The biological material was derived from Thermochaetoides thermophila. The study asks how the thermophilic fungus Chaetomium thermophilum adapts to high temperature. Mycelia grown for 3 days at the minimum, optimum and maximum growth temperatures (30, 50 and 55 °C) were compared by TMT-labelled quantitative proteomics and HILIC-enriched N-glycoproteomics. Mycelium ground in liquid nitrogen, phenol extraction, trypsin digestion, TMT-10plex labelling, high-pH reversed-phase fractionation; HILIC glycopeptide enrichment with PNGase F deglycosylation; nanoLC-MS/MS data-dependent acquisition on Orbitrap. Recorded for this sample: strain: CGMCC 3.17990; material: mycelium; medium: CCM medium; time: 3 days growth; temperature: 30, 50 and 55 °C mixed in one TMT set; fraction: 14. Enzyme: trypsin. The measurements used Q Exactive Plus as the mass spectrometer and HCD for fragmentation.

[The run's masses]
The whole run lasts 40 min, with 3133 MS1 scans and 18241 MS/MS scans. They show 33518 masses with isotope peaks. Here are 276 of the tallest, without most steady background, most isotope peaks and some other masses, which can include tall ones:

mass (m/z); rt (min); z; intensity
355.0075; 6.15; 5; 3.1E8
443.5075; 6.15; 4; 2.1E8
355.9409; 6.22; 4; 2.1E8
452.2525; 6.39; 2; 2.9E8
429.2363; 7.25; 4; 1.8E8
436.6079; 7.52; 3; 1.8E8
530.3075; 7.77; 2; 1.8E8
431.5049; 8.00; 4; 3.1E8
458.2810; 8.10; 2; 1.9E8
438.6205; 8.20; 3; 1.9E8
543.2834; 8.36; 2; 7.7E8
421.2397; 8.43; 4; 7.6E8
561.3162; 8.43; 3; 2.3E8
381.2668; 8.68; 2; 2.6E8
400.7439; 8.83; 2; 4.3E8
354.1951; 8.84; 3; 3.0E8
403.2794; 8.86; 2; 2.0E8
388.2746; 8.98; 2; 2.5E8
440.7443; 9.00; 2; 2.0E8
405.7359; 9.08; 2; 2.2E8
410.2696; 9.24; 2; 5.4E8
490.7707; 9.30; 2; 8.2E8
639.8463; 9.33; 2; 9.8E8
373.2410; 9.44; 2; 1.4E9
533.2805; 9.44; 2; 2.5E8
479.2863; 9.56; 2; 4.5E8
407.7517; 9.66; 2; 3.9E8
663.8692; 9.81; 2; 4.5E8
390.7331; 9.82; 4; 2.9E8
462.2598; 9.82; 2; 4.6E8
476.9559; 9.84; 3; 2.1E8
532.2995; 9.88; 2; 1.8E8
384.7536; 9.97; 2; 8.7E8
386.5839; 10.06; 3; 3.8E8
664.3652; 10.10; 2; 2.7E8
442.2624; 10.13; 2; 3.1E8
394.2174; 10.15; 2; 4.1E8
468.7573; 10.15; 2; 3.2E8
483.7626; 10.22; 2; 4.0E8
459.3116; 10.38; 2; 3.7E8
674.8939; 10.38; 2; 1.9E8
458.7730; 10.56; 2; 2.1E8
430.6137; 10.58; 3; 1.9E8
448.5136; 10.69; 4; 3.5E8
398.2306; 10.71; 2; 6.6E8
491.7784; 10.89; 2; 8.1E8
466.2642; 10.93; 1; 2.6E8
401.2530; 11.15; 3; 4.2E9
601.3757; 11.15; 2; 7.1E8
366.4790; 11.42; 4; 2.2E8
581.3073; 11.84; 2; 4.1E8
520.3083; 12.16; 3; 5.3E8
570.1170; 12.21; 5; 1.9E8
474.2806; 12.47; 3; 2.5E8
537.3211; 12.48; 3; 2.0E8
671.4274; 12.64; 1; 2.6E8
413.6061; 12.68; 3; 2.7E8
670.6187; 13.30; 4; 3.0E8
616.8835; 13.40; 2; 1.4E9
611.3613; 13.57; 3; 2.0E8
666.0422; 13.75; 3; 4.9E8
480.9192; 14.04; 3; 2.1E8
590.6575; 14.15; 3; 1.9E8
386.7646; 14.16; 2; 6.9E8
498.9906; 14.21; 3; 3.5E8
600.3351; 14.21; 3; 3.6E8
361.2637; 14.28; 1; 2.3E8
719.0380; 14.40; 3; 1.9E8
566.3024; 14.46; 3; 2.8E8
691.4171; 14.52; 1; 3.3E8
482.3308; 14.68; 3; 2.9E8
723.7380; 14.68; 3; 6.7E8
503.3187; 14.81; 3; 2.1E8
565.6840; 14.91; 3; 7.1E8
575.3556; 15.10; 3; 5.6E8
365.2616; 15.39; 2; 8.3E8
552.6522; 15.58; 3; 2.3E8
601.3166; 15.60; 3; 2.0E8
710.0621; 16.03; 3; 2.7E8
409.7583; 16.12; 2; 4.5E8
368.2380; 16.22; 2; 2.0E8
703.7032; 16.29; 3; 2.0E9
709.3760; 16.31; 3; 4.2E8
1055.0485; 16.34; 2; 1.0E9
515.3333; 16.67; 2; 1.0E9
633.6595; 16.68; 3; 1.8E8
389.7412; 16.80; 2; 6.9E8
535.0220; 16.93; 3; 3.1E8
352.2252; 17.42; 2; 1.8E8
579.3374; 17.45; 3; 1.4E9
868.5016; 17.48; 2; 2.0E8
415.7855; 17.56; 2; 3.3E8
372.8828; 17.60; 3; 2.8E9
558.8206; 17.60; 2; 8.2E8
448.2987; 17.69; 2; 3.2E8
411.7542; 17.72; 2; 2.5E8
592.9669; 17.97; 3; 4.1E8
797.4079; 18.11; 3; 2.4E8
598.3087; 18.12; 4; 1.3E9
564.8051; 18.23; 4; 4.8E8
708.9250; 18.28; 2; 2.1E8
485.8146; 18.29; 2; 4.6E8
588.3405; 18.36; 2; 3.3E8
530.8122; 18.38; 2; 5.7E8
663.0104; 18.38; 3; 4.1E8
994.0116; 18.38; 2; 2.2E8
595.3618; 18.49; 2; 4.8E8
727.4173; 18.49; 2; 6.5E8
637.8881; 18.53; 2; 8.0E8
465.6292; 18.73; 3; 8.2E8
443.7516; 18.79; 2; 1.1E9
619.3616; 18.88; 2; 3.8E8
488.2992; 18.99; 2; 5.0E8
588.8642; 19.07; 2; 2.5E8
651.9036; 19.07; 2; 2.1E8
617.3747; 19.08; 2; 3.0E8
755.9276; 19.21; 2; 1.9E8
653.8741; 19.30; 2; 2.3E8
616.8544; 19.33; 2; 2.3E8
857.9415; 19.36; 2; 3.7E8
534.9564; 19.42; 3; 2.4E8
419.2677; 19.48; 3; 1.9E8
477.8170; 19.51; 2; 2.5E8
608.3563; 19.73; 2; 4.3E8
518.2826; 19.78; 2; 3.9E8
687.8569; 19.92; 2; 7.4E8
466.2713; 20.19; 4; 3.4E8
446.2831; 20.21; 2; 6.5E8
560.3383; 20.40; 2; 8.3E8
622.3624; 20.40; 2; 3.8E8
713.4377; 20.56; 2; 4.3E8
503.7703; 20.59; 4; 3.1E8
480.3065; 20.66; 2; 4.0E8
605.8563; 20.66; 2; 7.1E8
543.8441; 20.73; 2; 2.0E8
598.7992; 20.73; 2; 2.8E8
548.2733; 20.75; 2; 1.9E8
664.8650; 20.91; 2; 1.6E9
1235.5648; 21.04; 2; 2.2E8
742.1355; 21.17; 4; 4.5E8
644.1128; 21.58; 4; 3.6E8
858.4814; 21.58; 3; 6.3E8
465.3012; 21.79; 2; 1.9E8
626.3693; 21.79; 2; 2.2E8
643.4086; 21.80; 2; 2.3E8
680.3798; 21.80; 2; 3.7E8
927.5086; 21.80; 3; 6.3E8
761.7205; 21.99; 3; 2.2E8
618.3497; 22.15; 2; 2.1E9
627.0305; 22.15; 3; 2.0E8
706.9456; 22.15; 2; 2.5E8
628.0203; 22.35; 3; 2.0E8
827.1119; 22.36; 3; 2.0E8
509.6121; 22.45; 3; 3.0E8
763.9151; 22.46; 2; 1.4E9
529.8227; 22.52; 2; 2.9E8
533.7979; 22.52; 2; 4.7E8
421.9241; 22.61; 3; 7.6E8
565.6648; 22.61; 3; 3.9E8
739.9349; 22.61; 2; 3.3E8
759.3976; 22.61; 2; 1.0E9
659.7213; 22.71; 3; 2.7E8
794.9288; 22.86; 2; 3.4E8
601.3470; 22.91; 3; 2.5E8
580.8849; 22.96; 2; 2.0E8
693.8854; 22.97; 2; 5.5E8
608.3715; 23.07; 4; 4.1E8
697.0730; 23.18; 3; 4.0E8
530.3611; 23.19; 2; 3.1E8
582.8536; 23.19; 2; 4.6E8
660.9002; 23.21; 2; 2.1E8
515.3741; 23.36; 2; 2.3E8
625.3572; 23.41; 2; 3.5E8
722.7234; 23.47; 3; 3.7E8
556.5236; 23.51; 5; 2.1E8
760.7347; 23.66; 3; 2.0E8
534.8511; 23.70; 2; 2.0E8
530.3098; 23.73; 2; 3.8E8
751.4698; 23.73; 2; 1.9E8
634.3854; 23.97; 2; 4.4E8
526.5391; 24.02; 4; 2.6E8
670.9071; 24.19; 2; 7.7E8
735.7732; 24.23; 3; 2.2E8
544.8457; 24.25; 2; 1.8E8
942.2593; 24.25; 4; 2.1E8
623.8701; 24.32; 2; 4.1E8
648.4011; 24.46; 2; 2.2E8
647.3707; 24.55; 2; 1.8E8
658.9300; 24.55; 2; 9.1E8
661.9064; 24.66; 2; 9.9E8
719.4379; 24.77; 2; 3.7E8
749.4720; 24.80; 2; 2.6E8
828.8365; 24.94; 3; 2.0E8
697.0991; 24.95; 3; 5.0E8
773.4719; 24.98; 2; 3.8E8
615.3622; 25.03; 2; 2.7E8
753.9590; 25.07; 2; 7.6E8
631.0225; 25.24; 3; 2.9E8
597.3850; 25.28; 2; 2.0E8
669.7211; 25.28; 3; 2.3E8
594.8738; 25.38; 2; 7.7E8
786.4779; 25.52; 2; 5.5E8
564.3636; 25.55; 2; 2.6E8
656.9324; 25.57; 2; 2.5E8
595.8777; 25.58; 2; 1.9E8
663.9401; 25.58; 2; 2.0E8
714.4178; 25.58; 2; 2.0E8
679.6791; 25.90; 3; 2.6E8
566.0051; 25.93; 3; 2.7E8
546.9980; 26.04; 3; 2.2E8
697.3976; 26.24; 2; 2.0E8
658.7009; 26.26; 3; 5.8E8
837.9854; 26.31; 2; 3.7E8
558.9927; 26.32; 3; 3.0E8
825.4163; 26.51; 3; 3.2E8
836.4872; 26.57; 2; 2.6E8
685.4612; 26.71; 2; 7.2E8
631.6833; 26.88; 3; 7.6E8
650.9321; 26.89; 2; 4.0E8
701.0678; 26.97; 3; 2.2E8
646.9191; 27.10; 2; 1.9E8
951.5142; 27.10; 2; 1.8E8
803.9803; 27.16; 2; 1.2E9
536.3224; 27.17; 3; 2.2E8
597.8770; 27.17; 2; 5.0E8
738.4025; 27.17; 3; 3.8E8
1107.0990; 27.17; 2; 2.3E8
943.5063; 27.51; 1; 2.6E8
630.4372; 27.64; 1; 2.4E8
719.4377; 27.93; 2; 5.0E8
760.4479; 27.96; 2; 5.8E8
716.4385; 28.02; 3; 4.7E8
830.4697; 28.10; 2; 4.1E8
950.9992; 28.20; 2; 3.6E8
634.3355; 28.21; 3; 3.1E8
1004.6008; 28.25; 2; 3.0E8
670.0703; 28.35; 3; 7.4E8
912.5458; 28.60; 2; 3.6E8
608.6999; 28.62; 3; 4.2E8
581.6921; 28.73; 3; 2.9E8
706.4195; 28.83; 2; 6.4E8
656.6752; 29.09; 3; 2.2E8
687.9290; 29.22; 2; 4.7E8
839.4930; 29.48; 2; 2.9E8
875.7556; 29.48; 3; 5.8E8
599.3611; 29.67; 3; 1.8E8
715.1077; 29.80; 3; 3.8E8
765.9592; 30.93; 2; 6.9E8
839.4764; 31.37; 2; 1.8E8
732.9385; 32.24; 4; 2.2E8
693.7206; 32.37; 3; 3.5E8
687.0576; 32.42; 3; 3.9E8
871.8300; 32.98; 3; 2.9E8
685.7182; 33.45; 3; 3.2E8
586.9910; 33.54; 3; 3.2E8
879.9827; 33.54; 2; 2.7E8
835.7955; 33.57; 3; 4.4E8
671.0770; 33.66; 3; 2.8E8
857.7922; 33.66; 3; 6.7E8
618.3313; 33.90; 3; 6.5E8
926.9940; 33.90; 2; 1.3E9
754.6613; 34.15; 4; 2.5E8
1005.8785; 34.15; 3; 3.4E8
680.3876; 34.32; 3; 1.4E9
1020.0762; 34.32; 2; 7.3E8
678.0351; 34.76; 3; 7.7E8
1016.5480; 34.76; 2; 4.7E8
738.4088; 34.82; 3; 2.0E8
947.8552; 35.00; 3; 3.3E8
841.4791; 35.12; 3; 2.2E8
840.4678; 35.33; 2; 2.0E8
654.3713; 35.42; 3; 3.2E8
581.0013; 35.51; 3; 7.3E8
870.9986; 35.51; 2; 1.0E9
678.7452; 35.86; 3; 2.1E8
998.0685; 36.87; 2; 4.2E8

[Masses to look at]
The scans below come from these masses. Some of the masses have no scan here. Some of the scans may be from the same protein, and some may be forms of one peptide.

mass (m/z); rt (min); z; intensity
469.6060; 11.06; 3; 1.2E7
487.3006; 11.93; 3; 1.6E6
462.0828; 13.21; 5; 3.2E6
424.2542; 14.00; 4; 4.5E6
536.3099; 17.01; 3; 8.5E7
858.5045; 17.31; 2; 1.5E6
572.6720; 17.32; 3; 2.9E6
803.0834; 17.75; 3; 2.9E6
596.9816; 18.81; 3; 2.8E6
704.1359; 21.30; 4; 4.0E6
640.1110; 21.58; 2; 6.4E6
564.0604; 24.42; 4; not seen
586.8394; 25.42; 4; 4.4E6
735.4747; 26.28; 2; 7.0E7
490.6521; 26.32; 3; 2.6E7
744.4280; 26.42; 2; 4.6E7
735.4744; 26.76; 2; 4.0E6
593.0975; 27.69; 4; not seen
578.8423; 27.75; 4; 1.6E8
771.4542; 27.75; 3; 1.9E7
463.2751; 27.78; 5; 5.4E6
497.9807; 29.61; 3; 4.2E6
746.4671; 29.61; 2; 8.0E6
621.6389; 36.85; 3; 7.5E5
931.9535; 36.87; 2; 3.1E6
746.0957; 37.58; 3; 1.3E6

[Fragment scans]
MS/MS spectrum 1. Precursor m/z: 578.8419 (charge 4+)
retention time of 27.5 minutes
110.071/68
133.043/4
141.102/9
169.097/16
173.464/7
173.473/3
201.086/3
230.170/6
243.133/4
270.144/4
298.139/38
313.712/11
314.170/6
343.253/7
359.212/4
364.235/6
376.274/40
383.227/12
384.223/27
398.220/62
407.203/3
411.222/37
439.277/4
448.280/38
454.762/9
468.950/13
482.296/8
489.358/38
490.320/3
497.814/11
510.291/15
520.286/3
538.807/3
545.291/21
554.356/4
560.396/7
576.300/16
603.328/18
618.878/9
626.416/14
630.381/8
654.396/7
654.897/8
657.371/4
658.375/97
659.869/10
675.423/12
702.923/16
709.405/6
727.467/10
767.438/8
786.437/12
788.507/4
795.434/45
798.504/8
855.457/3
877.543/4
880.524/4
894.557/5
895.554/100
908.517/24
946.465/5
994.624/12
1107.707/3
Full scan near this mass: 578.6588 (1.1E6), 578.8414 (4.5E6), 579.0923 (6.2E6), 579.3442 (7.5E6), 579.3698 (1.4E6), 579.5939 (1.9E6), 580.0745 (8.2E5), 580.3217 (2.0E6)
Peptide candidates:
- (tmt)-EWLHLPAEIVPATHIK(tmt) (near certain, 99%)
Ions assigned:
110.071 imm H
141.102 internal PA-28
169.097 internal PA
201.086 internal AE
230.170 tag ion
243.133 internal EI
270.144 internal PAT
298.139 internal PAE
313.712 y3^2+
314.170 internal AEI
359.212 b1
364.235 y4^2+
376.274 y1
398.220 b4^2+
407.203 internal PATH
411.222 internal LPAE
439.277 y6-18^2+
448.280 y6^2+
454.762 b5^2+
468.950 y11^3+
489.358 y2
497.814 y7^2+
510.291 internal PAEIV
520.286 internal PATHI
538.807 b7^2+
545.291 b2
554.356 y8^2+
603.328 b8^2+
618.878 y9^2+
626.416 y3
630.381 a3
654.396 y10^2+
654.897 y10^2+ 13C
658.375 b3
659.869 b9^2+
702.923 y11^2+
709.405 b10^2+
727.467 y4
767.438 a4
795.434 b4
798.504 y5
877.543 y6-18
880.524 a5
895.554 y6
908.517 b5
994.624 y7
1107.707 y8

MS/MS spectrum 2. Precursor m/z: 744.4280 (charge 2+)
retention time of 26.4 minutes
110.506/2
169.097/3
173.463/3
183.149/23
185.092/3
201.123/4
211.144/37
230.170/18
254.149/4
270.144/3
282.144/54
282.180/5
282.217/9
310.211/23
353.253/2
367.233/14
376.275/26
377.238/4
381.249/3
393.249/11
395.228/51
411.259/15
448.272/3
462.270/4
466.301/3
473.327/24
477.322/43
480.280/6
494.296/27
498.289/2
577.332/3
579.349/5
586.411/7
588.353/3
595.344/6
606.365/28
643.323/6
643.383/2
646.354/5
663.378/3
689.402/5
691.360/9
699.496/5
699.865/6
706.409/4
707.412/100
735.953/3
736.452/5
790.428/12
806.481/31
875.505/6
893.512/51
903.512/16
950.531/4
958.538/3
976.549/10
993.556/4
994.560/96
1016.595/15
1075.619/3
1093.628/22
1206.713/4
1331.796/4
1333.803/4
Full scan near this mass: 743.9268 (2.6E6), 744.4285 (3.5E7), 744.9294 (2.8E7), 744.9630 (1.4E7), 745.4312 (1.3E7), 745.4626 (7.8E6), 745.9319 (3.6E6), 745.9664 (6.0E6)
Peptide candidates:
- (ac)-AAPLVTSVTETK(tmt) (near certain, 99%)
Ions assigned:
169.097 internal AP
183.149 internal PL-28
185.092 b2
201.123 internal VT
211.144 internal PL
230.170 tag ion
254.149 a3
282.144 b3
282.180 internal APL
310.211 internal PLV
367.233 a4
376.275 y1
381.249 internal APLV
395.228 b4
411.259 internal PLVT
466.301 a5
477.322 y2
494.296 b5
498.289 internal PLVTS
577.332 b6-18
588.353 y3-18
595.344 b6
606.365 y3
643.383 y10-18^2+
689.402 y4-18
707.412 y4
806.481 y5
875.505 y6-18
893.512 y6
976.549 y7-18
994.560 y7
1075.619 y8-18
1093.628 y8
1206.713 y9
Probable second peptide in the scan: (tmt)-FANEVILPK(tmt) [z=2] - b2 448.272, y2 473.327, y3 586.411, b4 691.360, y4 699.496, b5 790.428, b6 903.512, b7 1016.595

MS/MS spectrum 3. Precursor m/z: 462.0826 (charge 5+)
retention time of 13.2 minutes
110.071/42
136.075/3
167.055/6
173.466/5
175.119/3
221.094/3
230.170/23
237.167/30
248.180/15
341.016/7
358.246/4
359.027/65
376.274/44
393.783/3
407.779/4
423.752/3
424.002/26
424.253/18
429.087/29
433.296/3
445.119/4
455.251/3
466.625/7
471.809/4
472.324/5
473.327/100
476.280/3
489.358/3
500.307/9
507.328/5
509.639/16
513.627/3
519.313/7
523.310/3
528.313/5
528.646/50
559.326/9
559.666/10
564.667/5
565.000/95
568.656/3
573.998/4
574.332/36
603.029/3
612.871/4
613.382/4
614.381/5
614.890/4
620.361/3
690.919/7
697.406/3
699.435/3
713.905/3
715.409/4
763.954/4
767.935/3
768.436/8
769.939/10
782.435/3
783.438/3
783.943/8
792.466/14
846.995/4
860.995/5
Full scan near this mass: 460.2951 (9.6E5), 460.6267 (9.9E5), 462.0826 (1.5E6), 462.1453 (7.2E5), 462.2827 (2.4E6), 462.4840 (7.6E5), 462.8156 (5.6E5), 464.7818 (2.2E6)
Peptide candidates:
- (tmt)-K(tmt)QVQALRDEGHLPK(tmt) (near certain, 99%)
Ions assigned:
110.071 imm H
230.170 tag ion
237.167 y2^2+
358.246 b2^2+
376.274 y1
407.779 b3^2+
466.625 b8^3+
471.809 b4^2+
473.327 y2
507.328 b5^2+
509.639 b9^3+
528.646 b10^3+
573.998 y13^3+
574.332 b11^3+
690.919 b8-17^2+
699.435 b8^2+
763.954 b9^2+
792.466 b10^2+
860.995 b11^2+

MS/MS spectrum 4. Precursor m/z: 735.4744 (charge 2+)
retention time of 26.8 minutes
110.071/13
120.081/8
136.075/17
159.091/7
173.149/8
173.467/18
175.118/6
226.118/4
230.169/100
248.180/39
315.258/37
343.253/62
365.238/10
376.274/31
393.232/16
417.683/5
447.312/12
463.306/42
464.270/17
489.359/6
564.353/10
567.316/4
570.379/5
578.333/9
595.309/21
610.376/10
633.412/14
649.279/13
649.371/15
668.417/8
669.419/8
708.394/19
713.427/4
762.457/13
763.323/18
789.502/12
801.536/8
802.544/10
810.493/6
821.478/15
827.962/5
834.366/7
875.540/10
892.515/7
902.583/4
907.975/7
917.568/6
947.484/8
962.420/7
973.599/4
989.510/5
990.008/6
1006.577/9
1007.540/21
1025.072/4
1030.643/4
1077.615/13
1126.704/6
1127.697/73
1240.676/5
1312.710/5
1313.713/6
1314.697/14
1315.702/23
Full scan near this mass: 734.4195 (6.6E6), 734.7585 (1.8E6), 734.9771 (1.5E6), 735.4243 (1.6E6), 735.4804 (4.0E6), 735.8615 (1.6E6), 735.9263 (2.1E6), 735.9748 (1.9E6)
Peptide candidates:
- (tmt)-IPGALGVGLSK(tmt) (near certain, 99%)
Ions assigned:
226.118 internal PGA
230.169 tag ion
315.258 a1
343.253 b1
376.274 y1
463.306 y2
564.353 y10^2+
633.412 y4
789.502 y6
902.583 y7
1030.643 y9
1127.697 y10
Probable second peptide in the scan: (tmt)-YAMLLADSK(tmt) [z=2] - b2 464.270, y3 578.333, b3 595.309, y4 649.371, b4 708.394, y5 762.457, b5 821.478, y6 875.540, b6 892.515, y7 1006.577, b7 1007.540, y8 1077.615

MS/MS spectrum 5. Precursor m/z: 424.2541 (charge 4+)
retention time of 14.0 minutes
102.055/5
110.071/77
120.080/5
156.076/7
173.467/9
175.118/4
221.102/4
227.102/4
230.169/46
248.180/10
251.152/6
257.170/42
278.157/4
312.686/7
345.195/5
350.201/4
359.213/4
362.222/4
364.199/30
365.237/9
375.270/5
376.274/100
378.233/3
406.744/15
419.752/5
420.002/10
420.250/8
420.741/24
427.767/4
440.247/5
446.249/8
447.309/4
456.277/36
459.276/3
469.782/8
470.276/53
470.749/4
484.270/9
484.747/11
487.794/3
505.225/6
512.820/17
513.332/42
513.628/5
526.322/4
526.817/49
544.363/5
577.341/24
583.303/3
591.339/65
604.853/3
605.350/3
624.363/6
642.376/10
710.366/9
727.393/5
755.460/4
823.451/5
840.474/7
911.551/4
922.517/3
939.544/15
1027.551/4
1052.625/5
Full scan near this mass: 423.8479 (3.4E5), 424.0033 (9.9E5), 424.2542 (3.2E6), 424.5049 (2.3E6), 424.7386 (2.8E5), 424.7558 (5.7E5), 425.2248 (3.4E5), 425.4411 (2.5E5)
Peptide candidates:
- (tmt)-DRPEIVLEHK(tmt) (near certain, 99%)
Ions assigned:
102.055 imm E
110.071 imm H
227.102 internal PE
230.169 tag ion
251.152 b2^2+
257.170 y2^2+
312.686 y3-18^2+
345.195 b1
364.199 b4^2+
376.274 y1
378.233 y4^2+
419.752 p-18^4+
420.002 p-17^4+
420.250 p-17^4+ 13C
420.741 b5^2+
427.767 y5^2+
440.247 b9^3+
470.276 b6^2+
484.270 b2-17
513.332 y2
526.817 b7^2+
591.339 b8^2+
624.363 y3-18
642.376 y3
710.366 b4-17
727.393 b4
755.460 y4
823.451 b5-17
840.474 b5
911.551 a6
922.517 b6-17
939.544 b6
1052.625 b7

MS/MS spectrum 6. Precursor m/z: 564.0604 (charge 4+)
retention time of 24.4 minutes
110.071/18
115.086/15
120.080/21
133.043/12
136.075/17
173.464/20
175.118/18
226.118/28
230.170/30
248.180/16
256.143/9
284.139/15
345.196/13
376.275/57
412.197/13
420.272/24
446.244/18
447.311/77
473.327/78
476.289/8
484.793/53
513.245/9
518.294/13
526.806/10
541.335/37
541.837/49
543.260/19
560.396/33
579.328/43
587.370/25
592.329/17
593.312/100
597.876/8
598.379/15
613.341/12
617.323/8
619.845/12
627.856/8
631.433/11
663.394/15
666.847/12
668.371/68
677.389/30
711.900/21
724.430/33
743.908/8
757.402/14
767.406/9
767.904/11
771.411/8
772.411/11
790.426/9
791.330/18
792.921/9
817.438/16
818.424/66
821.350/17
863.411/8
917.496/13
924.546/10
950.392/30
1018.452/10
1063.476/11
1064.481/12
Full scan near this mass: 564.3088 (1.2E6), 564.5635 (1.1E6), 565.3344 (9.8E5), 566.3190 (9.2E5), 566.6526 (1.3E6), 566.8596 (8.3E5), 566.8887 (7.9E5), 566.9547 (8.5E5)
Peptide candidates:
- (tmt)-N(deam)TFPQVPWQTVHNPK(tmt) isolated at M+1 (very likely, 90%)
Ions assigned:
110.071 imm H
120.080 imm F
230.170 tag ion
345.196 b1
376.275 y1
412.197 internal PWQ
446.244 b2
473.327 y2
513.245 internal PWQT
518.294 y7-17^2+
526.806 y7^2+
587.370 y3
593.312 b3
619.845 y8^2+
668.371 y9^2+
724.430 y4
790.426 a5
818.424 b5
917.496 b6
924.546 y6

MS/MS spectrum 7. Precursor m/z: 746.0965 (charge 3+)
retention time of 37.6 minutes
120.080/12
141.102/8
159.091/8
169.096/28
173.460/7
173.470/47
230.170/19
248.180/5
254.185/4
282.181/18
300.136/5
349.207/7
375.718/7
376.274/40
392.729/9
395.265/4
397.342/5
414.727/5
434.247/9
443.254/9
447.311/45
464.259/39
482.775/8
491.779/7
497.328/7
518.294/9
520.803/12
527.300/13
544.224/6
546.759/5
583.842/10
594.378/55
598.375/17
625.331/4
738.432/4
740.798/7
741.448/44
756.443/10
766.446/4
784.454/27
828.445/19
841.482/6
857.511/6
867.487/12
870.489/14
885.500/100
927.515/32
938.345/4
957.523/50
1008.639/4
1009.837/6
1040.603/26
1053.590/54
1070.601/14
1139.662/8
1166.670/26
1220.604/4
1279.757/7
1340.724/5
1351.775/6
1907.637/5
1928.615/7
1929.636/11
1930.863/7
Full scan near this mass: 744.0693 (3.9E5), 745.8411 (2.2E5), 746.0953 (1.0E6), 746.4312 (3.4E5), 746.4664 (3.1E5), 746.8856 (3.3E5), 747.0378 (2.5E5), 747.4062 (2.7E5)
Peptide candidates:
- (tmt)-GPITWTPAIISEFFAK(tmt) (near certain, 99%)
Ions assigned:
120.080 imm F
141.102 internal PA-28
159.091 imm W
169.096 internal PA
230.170 tag ion
282.181 internal PAI
376.274 y1
395.265 internal PAII
447.311 y2
497.328 b3
594.378 y3
598.375 b4
741.448 y4
766.446 b5-18
784.454 b5
857.511 a6
867.487 b6-18
870.489 y5
885.500 b6
957.523 y6
1053.590 b8
1070.601 y7
1166.670 b9
1279.757 b10
1351.775 y10

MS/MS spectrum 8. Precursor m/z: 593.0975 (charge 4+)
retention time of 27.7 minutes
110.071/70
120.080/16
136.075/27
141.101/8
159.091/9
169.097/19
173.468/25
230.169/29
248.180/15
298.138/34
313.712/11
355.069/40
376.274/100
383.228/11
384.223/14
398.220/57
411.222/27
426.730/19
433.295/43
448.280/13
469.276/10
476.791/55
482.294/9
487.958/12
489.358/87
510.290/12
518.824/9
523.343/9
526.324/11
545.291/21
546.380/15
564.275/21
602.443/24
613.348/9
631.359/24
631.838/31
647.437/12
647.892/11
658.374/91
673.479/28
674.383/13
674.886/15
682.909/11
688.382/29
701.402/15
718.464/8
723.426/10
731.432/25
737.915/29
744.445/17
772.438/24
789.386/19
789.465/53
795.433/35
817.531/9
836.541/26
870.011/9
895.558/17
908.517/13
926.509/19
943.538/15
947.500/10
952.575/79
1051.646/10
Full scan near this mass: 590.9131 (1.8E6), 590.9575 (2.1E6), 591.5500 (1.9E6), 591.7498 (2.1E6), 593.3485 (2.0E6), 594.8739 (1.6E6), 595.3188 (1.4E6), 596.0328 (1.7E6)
Peptide candidates: no reliable match

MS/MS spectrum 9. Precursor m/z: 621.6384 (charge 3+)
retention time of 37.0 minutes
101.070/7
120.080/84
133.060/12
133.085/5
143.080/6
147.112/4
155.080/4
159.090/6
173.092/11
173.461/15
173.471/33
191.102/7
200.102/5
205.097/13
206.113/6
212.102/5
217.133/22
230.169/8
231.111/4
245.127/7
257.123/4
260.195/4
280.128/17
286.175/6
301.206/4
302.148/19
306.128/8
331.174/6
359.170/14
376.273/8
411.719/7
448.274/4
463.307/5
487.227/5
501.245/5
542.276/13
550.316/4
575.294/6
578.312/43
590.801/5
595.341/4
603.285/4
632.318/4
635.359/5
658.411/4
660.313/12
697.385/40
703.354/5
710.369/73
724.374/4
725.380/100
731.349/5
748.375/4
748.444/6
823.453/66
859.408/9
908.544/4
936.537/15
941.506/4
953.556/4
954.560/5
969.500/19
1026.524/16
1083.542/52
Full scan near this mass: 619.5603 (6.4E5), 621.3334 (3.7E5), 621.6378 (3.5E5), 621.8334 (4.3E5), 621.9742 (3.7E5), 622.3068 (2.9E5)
Peptide candidates:
- (tmt)-FGSGFPFGGPFGAQFGG (very likely, 90%)
Ions assigned:
101.070 imm Q
120.080 imm F
133.060 y2
212.102 internal GGP
230.169 tag ion
257.123 internal GAQ
280.128 y3
302.148 internal GFP
359.170 internal PFGG
501.245 internal PFGAQ
550.316 a4
578.312 b4
697.385 a5
725.380 b5
941.506 a7
969.500 b7
1026.524 b8
1083.542 b9

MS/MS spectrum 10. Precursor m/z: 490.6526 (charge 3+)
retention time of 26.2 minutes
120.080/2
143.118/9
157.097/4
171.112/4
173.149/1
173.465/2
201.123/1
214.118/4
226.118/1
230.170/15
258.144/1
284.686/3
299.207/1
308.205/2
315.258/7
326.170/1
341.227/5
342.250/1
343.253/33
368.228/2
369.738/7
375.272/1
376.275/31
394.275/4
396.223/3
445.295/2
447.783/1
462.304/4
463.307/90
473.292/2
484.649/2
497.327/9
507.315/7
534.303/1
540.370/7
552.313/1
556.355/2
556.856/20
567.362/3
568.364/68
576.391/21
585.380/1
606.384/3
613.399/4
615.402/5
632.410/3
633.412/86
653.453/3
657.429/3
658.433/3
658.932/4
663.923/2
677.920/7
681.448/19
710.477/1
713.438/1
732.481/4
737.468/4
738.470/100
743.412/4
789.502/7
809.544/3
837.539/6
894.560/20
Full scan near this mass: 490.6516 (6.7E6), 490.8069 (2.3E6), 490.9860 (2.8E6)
Same neutral mass as scan 4, in a different charge state. Recurring here: that scan's b1, y1, y2, y4 and y6.
Peptide candidates:
- (tmt)-IPGALGVGLSK(tmt) (near certain, 99%)
Ions assigned:
143.118 internal LG-28
157.097 internal GV
171.112 internal LG
201.123 internal LS
214.118 internal GVG
226.118 internal PGA
230.170 tag ion
258.144 internal GLS
308.205 y4-18^2+
315.258 a1
343.253 b1
376.275 y1
396.223 internal PGALG
445.295 y2-18
463.307 y2
484.649 p-18^3+
497.327 b3
507.315 y9-17^2+
540.370 a4
568.364 b4
576.391 y3
615.402 y4-18
633.412 y4
653.453 a5
681.448 b5
710.477 a6
732.481 y5
738.470 b6
789.502 y6
809.544 a7
837.539 b7
894.560 b8

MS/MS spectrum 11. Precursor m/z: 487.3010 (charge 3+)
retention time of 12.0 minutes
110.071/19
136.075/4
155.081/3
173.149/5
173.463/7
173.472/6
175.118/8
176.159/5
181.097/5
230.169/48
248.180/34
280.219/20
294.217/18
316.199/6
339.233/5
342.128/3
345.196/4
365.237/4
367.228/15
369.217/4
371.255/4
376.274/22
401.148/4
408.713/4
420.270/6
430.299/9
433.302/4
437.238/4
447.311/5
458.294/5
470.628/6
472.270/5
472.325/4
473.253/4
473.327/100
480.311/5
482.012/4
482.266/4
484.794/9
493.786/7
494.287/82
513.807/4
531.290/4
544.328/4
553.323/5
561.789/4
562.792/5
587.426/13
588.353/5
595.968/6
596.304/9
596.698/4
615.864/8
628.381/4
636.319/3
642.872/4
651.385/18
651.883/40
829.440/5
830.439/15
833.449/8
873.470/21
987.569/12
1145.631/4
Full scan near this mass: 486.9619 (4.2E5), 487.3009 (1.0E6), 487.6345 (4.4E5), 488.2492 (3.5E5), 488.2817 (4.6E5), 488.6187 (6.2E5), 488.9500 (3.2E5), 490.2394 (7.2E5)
Peptide candidates:
- (tmt)-K(tmt)PGMDPK(tmt) (very likely, 95%)
Ions assigned:
230.169 tag ion
294.217 b1^2+
371.255 b3^2+
376.274 y1
401.148 internal PGMD
437.238 y6^2+
473.327 y2
494.287 b5^2+
587.426 b1
588.353 y3
873.470 y6
987.569 b5

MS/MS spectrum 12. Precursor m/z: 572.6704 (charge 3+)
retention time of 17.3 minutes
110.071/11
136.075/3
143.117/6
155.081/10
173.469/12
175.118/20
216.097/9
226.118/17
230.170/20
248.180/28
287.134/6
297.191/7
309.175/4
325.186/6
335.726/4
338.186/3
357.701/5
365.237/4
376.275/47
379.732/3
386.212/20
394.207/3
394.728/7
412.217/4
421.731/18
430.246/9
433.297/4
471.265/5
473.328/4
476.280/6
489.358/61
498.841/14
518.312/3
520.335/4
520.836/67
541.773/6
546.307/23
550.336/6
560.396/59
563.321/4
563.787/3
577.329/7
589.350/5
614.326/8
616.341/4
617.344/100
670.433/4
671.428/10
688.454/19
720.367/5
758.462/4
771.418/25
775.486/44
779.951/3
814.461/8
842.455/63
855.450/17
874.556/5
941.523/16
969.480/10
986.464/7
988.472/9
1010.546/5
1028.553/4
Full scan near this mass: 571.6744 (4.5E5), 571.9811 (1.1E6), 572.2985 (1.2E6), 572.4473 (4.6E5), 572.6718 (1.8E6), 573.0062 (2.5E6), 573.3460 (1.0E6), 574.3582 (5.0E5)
Peptide candidates:
- (tmt)-ASSAAPGAVSQALK(tmt) (near certain, 99%)
Ions assigned:
155.081 internal PG
216.097 internal SQ
226.118 internal APG
230.170 tag ion
287.134 internal SQA
325.186 internal PGAV
376.275 y1
379.732 y5-17^2+
412.217 internal PGAVS
489.358 y2
518.312 a4
546.307 b4
550.336 y9^2+
560.396 y3
589.350 a5
617.344 b5
671.428 y4-17
688.454 y4
758.462 y5-17
771.418 b7
775.486 y5
814.461 a8
842.455 b8
874.556 y6
941.523 b9
1010.546 b10-18
1028.553 b10

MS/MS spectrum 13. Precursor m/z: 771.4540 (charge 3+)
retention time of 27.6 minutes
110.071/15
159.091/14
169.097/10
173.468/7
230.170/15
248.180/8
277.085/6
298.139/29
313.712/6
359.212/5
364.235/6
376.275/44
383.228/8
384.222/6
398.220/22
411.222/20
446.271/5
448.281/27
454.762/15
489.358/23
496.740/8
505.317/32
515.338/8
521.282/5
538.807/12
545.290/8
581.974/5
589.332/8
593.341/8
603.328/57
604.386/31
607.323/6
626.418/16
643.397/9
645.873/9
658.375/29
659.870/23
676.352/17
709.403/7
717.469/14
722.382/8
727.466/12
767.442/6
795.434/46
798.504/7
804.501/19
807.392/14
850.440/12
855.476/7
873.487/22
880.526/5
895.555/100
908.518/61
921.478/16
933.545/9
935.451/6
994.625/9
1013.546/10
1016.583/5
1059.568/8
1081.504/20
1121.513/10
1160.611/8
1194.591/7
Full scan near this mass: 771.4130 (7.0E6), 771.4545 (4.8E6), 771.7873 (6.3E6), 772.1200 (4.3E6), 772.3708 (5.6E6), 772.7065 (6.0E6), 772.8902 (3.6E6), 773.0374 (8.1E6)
Same neutral mass as scan 1, at another charge and at about the same time. Recurring here: scan 1's y3, y3^2+, y4, y4^2+, y5, y6, y6^2+ and y7.
Peptide candidates:
- (tmt)-EWLHLPAEIVPATHIK(tmt) (near certain, 99%)
Ions assigned:
110.071 imm H
159.091 imm W
169.097 internal PA
230.170 tag ion
298.139 internal PAE
313.712 y3^2+
359.212 b1
364.235 y4^2+
376.275 y1
398.220 b4^2+
411.222 internal LPAE
448.281 y6^2+
454.762 b5^2+
489.358 y2
538.807 b7^2+
545.290 b2
603.328 b8^2+
626.418 y3
658.375 b3
659.870 b9^2+
709.403 b10^2+
727.466 y4
767.442 a4
795.434 b4
798.504 y5
880.526 a5
895.555 y6
908.518 b5
994.625 y7

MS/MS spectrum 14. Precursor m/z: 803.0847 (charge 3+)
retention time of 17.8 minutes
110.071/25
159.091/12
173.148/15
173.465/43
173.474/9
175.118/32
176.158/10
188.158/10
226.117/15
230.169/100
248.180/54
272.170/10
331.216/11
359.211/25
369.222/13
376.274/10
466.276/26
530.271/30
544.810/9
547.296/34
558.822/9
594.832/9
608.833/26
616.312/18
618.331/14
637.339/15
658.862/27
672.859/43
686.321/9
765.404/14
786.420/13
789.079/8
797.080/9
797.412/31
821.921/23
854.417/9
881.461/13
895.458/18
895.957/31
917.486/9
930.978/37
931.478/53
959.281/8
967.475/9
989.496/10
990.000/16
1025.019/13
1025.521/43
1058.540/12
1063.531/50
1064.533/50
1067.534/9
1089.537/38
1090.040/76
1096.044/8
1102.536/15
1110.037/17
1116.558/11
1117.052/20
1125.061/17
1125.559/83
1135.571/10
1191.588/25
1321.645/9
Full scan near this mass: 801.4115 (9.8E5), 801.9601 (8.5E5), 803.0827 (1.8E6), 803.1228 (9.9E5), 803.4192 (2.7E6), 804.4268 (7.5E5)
Peptide candidates:
- (tmt)-EAGEGK(tmt)E(cam)GAPSNFAPQFR (likely, 70%)
- other (long shot, 30%)
Ions assigned:
175.118 y1
226.117 internal GAP
230.169 tag ion
331.216 a1
359.211 b1
530.271 y4-17
547.296 y4
608.833 b7^2+
616.312 b4
618.331 y5
637.339 b8^2+
672.859 b9^2+
765.404 y6
797.080 p-18^3+
797.412 p-17^3+
821.921 b12^2+
895.458 b13^2+
895.957 b13^2+ 13C
930.978 b14^2+
931.478 b14^2+ 13C
989.496 y16^2+
990.000 y16^2+ 13C
1025.019 y17^2+
1063.531 y9
1064.533 y9 13C
1116.558 y10-18
1117.052 b17^2+
1191.588 y11

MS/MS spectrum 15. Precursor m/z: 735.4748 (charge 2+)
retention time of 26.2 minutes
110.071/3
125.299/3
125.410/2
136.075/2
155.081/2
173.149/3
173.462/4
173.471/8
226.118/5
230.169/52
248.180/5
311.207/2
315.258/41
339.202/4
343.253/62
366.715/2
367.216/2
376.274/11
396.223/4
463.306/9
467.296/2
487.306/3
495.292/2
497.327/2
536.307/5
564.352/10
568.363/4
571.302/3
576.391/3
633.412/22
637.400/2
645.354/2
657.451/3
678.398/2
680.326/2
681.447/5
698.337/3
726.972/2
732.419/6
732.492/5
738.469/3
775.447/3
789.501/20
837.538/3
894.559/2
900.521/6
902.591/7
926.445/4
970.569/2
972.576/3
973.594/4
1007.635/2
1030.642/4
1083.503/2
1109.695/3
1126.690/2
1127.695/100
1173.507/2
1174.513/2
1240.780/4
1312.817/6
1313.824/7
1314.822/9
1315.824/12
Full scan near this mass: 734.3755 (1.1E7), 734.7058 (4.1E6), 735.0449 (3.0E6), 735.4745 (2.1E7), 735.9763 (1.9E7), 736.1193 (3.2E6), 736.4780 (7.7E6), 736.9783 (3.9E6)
Same precursor as scan 4. Recurring here: that scan's y1, y2, y4, y6, y7, y9, y10 and y10^2+.
Peptide candidates:
- (tmt)-IPGALGVGLSK(tmt) (near certain, 99%)
Ions assigned:
155.081 internal PG
226.118 internal PGA
230.169 tag ion
315.258 a1
339.202 internal PGAL
343.253 b1
376.274 y1
396.223 internal PGALG
463.306 y2
495.292 internal PGALGV
497.327 b3
564.352 y10^2+
568.363 b4
576.391 y3
633.412 y4
681.447 b5
738.469 b6
789.501 y6
837.538 b7
894.559 b8
902.591 y7
1007.635 b9
1030.642 y9
1127.695 y10

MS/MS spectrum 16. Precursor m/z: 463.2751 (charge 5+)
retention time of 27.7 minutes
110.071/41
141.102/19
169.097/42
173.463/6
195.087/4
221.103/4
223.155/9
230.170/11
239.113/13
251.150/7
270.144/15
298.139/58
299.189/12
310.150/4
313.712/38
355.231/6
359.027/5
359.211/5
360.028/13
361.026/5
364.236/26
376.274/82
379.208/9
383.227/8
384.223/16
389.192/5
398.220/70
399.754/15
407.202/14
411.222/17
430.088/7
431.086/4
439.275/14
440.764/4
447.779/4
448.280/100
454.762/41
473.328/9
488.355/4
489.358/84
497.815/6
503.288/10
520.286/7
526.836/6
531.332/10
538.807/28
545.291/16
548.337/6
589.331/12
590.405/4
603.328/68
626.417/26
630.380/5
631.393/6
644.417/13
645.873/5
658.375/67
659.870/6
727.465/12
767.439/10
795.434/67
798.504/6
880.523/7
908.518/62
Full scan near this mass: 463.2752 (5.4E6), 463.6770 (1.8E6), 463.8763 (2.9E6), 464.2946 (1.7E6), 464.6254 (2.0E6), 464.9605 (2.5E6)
Same neutral mass as scan 1, at another charge and at about the same time. The peaks in common include scan 1's y2, y3, y3^2+, y4, y4^2+, y5, y6^2+ and y7^2+.
Peptide candidates:
- (tmt)-EWLHLPAEIVPATHIK(tmt) (near certain, 99%)
Ions assigned:
110.071 imm H
141.102 internal PA-28
169.097 internal PA
221.103 internal TH-18
223.155 internal LH-28
230.170 tag ion
239.113 internal TH
251.150 internal LH
270.144 internal PAT
298.139 internal PAE
299.189 y6^3+
310.150 internal ATH
313.712 y3^2+
355.231 y4-18^2+
359.211 b1
364.236 y4^2+
376.274 y1
398.220 b4^2+
399.754 y5^2+
407.202 internal PATH
411.222 internal LPAE
439.275 y6-18^2+
448.280 y6^2+
454.762 b5^2+
489.358 y2
497.815 y7^2+
503.288 b6^2+
520.286 internal PATHI
538.807 b7^2+
545.291 b2
603.328 b8^2+
626.417 y3
630.380 a3
658.375 b3
659.870 b9^2+
727.465 y4
767.439 a4
795.434 b4
798.504 y5
880.523 a5
908.518 b5

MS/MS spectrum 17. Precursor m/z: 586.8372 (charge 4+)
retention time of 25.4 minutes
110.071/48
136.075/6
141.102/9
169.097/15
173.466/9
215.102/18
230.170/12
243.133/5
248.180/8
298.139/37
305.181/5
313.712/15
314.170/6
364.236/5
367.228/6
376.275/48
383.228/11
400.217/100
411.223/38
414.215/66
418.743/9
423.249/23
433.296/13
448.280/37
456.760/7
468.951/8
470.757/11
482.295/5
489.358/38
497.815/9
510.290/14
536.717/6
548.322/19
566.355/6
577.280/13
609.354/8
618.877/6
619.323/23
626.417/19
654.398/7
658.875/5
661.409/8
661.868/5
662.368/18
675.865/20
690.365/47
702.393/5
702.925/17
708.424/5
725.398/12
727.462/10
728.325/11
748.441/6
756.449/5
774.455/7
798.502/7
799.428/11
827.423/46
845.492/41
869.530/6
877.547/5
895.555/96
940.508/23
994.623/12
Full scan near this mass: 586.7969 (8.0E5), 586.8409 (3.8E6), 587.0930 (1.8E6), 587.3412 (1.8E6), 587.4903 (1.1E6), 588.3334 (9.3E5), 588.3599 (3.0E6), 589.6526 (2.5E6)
Relative to scan 13, the neutral mass is about 31.98 Da heavier. The peaks in common include scan 13's y3, y3^2+, y4, y4^2+, y5, y6, y6^2+ and y7. Moved by the same mass, divided by the ion's charge: scan 13's b2 to 577.280, b3 to 690.365, b4 to 827.423, b4^2+ to 414.215, b5 to 940.508.
Peptide candidates:
- (tmt)-EW(diox)LHLPAEIVPATHIK(tmt) (very likely, 90%)
Ions assigned:
110.071 imm H
141.102 internal PA-28
169.097 internal PA
230.170 tag ion
243.133 internal EI
298.139 internal PAE
313.712 y3^2+
314.170 internal AEI
364.236 y4^2+
376.275 y1
411.223 internal LPAE
414.215 b4^2+
448.280 y6^2+
468.951 y11^3+
470.757 b5^2+
489.358 y2
497.815 y7^2+
510.290 internal PAEIV
577.280 b2
618.877 y9^2+
619.323 b8^2+
626.417 y3
654.398 y10^2+
662.368 a3
675.865 b9^2+
690.365 b3
702.925 y11^2+
725.398 b10^2+
727.462 y4
798.502 y5
799.428 a4
827.423 b4
877.547 y6-18
895.555 y6
940.508 b5
994.623 y7

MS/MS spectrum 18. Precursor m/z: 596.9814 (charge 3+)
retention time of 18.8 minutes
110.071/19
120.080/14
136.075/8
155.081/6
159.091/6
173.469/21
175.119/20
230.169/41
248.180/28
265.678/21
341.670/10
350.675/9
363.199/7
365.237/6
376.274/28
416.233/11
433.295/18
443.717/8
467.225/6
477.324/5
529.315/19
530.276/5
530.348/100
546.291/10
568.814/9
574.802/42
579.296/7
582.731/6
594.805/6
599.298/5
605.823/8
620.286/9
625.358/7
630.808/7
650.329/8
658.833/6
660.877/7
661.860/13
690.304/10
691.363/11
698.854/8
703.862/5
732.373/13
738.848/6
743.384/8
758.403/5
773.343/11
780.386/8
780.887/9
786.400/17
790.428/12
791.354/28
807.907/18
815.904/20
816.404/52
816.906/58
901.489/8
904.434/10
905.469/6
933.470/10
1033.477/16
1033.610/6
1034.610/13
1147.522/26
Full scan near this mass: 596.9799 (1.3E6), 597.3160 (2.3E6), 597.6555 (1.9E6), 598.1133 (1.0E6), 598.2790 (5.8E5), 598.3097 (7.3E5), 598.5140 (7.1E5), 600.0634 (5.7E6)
Peptide candidates:
- (tmt)-YGEAWK(tmt)EYER (likely, 65%)
- other (long shot, 35%)
Ions assigned:
136.075 imm Y
159.091 imm W
175.119 y1
230.169 tag ion
365.237 a1
467.225 y3
579.296 b3
605.823 y7^2+
650.329 b4
661.860 b7^2+
698.854 y9^2+
743.384 b8^2+
807.907 b9^2+
Probable second peptide in the scan: (tmt)-DAGGC(cam)TLENIPGK(tmt) [z=3] - y1 376.274, b2 416.233, y2 433.295, b4 530.276, y3 530.348, b5 690.304, b6 791.354, b7 904.434, b8 1033.477, b9 1147.522

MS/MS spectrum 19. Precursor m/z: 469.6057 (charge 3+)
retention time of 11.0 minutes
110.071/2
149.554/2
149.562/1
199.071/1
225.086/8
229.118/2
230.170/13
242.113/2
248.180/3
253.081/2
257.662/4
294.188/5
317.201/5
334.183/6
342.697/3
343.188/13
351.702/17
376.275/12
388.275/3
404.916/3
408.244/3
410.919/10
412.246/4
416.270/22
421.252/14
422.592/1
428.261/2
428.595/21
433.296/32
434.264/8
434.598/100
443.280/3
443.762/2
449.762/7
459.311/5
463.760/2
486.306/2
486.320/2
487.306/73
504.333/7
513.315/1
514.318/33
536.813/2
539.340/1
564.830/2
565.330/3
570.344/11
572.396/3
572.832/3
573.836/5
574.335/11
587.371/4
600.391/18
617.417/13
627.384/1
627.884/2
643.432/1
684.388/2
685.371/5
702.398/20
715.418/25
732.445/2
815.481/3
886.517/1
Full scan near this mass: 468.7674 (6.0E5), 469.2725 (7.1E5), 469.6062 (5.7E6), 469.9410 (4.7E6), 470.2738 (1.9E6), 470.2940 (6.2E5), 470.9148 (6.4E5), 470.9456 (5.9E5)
Peptide candidates: unknown

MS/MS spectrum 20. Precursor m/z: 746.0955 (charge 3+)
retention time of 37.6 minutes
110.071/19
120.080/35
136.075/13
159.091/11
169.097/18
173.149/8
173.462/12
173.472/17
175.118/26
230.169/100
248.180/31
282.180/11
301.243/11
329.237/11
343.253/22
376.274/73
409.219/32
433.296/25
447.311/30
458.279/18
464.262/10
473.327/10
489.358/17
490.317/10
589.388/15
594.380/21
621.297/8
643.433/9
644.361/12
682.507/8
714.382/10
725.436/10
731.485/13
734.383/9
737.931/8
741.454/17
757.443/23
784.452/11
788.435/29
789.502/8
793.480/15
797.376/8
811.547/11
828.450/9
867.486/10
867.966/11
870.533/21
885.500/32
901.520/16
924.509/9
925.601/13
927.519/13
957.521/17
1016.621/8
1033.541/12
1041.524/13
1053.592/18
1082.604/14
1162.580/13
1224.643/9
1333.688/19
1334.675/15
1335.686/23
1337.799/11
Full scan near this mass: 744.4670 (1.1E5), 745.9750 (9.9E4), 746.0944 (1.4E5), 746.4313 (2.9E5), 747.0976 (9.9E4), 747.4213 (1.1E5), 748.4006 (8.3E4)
The same precursor as scan 7 and at about the same time. Shared peaks include that scan's b5, b6, b8, y1, y2, y3, y4 and y6.
Peptide candidates:
- (tmt)-GPITWTPAIISEFFAK(tmt) (near certain, 99%)
Ions assigned:
120.080 imm F
159.091 imm W
230.169 tag ion
282.180 internal PAI
376.274 y1
447.311 y2
594.380 y3
741.454 y4
784.452 b5
867.486 b6-18
885.500 b6
957.521 y6
1053.592 b8

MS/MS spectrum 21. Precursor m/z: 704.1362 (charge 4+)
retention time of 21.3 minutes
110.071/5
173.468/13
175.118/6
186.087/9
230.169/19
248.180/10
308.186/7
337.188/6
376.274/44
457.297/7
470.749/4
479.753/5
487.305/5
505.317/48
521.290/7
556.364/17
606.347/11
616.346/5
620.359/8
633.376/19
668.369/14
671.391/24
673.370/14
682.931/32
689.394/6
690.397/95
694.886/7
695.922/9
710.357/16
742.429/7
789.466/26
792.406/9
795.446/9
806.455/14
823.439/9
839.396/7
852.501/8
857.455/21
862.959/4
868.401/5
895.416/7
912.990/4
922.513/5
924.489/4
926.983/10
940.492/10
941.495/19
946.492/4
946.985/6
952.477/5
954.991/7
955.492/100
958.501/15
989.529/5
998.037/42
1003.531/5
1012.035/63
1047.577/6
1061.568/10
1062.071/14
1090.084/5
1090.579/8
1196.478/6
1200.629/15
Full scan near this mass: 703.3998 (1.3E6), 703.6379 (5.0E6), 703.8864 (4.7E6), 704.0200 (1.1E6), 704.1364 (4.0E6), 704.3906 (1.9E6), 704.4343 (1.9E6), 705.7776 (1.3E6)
Peptide candidates:
- (tmt)-GLGVDADTLEPRPSSQGLVGQEK(tmt) isolated at M+2 (near certain, 99%)
Ions assigned:
186.087 internal QG
230.169 tag ion
308.186 y3-18^2+
337.188 y4-17^2+
376.274 y1
457.297 b3
487.305 y2-18
505.317 y2
556.364 b4
616.346 y3-17
633.376 y3
671.391 b5
673.370 y4-17
690.397 y4
742.429 b6
789.466 y5
806.455 y13^2+
857.455 b7
862.959 b15^2+
926.983 b16^2+
940.492 b8-18
941.495 b8-18 13C
946.492 b17-18^2+
946.985 b17-17^2+
955.492 b17^2+
958.501 b8
1012.035 b18^2+
1061.568 b19^2+
1062.071 y18-18^2+
1090.084 b20^2+
1090.579 b20^2+ 13C
1200.629 b10

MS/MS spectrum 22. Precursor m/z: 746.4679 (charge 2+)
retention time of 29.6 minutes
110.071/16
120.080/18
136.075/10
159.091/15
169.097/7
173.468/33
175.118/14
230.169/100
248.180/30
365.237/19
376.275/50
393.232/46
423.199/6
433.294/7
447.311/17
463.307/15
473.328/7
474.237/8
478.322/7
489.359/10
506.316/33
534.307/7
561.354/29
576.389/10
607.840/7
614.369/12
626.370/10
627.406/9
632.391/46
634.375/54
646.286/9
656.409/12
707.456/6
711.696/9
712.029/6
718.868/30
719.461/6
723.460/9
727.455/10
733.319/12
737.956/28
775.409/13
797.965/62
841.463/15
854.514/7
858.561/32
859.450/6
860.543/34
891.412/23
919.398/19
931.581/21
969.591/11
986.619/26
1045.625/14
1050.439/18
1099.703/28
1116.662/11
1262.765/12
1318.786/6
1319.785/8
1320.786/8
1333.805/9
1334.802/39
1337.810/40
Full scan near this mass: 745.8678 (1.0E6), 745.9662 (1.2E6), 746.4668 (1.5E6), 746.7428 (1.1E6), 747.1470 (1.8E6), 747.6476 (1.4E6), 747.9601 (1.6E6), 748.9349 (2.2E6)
Peptide candidates:
- (tmt)-YLQLLANAK(tmt) (near certain, 99%)
Ions assigned:
136.075 imm Y
230.169 tag ion
365.237 a1
376.275 y1
393.232 b1
447.311 y2
478.322 a2
506.316 b2
561.354 y3
632.391 y4
634.375 b3
737.956 p-17^2+
858.561 y6
860.543 b5
931.581 b6
969.591 y7-17
986.619 y7
1045.625 b7
1099.703 y8
1116.662 b8

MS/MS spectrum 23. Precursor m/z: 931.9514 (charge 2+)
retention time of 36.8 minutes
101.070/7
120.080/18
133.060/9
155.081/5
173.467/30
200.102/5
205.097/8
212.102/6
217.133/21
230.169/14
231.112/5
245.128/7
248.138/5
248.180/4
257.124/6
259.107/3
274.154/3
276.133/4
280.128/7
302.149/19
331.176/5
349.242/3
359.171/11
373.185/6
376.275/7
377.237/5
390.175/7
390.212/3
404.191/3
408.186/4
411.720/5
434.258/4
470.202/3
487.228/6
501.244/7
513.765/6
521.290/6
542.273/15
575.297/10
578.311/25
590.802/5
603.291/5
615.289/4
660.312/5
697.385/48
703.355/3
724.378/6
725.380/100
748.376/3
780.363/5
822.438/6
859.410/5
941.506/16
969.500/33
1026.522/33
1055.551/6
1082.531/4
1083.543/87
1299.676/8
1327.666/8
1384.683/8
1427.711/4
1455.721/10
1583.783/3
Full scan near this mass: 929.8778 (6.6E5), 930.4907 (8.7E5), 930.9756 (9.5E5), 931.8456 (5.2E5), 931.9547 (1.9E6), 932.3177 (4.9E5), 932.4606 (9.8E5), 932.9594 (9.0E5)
Same neutral mass as scan 9, at another charge and at about the same time. Shared peaks include scan 9's b4, b5, b7, b8, b9, y2 and y3.
Peptide candidates:
- (tmt)-FGSGFPFGGPFGAQFGG (near certain, 99%)
Ions assigned:
101.070 imm Q
120.080 imm F
133.060 y2
155.081 internal GP
200.102 internal AQ
205.097 internal GF
212.102 internal GGP
217.133 internal FP-28
230.169 tag ion
245.128 internal FP
248.138 internal QF-28
257.124 internal GAQ
276.133 internal QF
280.128 y3
302.149 internal GFP
349.242 a1
359.171 internal PFGG
373.185 internal PFGA
377.237 b1
390.175 y4-18
404.191 internal FGAQ
408.186 y4
434.258 b2
501.244 internal PFGAQ
521.290 b3
578.311 b4
603.291 internal PFGGPF
697.385 a5
725.380 b5
780.363 y8
822.438 b6
941.506 a7
969.500 b7
1026.522 b8
1055.551 a9
1083.543 b9
1299.676 a11
1327.666 b11
1384.683 b12
1455.721 b13
1583.783 b14

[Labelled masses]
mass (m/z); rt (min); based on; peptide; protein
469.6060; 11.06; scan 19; not assigned; -
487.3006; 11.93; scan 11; (tmt)-K(tmt)PGMDPK(tmt); Delta(24(24(1)))-sterol reductase (G0SGN2)
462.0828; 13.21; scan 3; (tmt)-K(tmt)QVQALRDEGHLPK(tmt); Tetratricopeptide repeat and J domain-containing co-chaperone DNJ1 (G0SAZ2)
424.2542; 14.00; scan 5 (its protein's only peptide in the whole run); (tmt)-DRPEIVLEHK(tmt); SPX domain-containing protein (G0S006) (rests on one peptide)
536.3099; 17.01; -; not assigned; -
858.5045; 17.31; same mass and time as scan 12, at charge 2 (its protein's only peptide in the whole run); (tmt)-ASSAAPGAVSQALK(tmt); Peroxisome assembly protein 12 (G0S3R2) (rests on one peptide)
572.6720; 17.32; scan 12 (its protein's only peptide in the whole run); (tmt)-ASSAAPGAVSQALK(tmt); Peroxisome assembly protein 12 (G0S3R2) (rests on one peptide)
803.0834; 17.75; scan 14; (tmt)-EAGEGK(tmt)E(cam)GAPSNFAPQFR (uncertain); 40S ribosomal protein s10-like protein (G0RZD8), if the peptide is right
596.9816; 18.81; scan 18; (tmt)-YGEAWK(tmt)EYER (uncertain); Delta(24(24(1)))-sterol reductase (G0SGN2), if the peptide is right
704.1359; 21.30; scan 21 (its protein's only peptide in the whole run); (tmt)-GLGVDADTLEPRPSSQGLVGQEK(tmt) isolated at M+2; RuvB-like helicase (G0RYC2) (rests on one peptide)
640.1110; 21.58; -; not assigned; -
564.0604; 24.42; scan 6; (tmt)-N(deam)TFPQVPWQTVHNPK(tmt) isolated at M+1; Delta(24(24(1)))-sterol reductase (G0SGN2)
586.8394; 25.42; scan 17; (tmt)-EW(diox)LHLPAEIVPATHIK(tmt); 40S ribosomal protein s10-like protein (G0RZD8)
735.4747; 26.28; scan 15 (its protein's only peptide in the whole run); (tmt)-IPGALGVGLSK(tmt); Serine-type peptidase-like protein (G0S9E9) (rests on one peptide)
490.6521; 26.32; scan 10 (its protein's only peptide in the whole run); (tmt)-IPGALGVGLSK(tmt); Serine-type peptidase-like protein (G0S9E9) (rests on one peptide)
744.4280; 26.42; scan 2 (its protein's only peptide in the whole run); (ac)-AAPLVTSVTETK(tmt); RuvB-like helicase (G0RYC2) (rests on one peptide)
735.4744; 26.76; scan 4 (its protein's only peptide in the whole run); (tmt)-IPGALGVGLSK(tmt); Serine-type peptidase-like protein (G0S9E9) (rests on one peptide)
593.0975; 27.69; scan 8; not assigned; -
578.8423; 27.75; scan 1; (tmt)-EWLHLPAEIVPATHIK(tmt); 40S ribosomal protein s10-like protein (G0RZD8)
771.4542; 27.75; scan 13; (tmt)-EWLHLPAEIVPATHIK(tmt); 40S ribosomal protein s10-like protein (G0RZD8)
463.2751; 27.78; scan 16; (tmt)-EWLHLPAEIVPATHIK(tmt); 40S ribosomal protein s10-like protein (G0RZD8)
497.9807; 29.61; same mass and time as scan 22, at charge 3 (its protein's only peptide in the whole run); (tmt)-YLQLLANAK(tmt); Uncharacterized protein (G0SEZ1) (rests on one peptide)
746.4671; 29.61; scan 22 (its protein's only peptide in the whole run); (tmt)-YLQLLANAK(tmt); Uncharacterized protein (G0SEZ1) (rests on one peptide)
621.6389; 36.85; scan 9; (tmt)-FGSGFPFGGPFGAQFGG; Tetratricopeptide repeat and J domain-containing co-chaperone DNJ1 (G0SAZ2)
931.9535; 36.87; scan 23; (tmt)-FGSGFPFGGPFGAQFGG; Tetratricopeptide repeat and J domain-containing co-chaperone DNJ1 (G0SAZ2)
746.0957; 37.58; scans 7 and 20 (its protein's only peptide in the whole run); (tmt)-GPITWTPAIISEFFAK(tmt); Uncharacterized protein (G0SFR5) (rests on one peptide)

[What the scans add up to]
- Scans 2 and 21: 2 peptides of RuvB-like helicase (CTHT_0006170, G0RYC2, Chaetomium thermophilum). These scans cover residues 2-13 and 29-51 of its 488 residues.
- Scans 3, 9 and 23: 2 peptides of Tetratricopeptide repeat and J domain-containing co-chaperone DNJ1 (CTHT_0048310, G0SAZ2, Chaetomium thermophilum). These scans cover residues 294-307 and 510-526 of its 526 residues.
- Scans 6 and 11: 2 peptides of Delta(24(24(1)))-sterol reductase (CTHT_0066940, G0SGN2, Chaetomium thermophilum). These scans cover residues 117-123 and 460-474 of its 565 residues. Scan 18 may belong here too.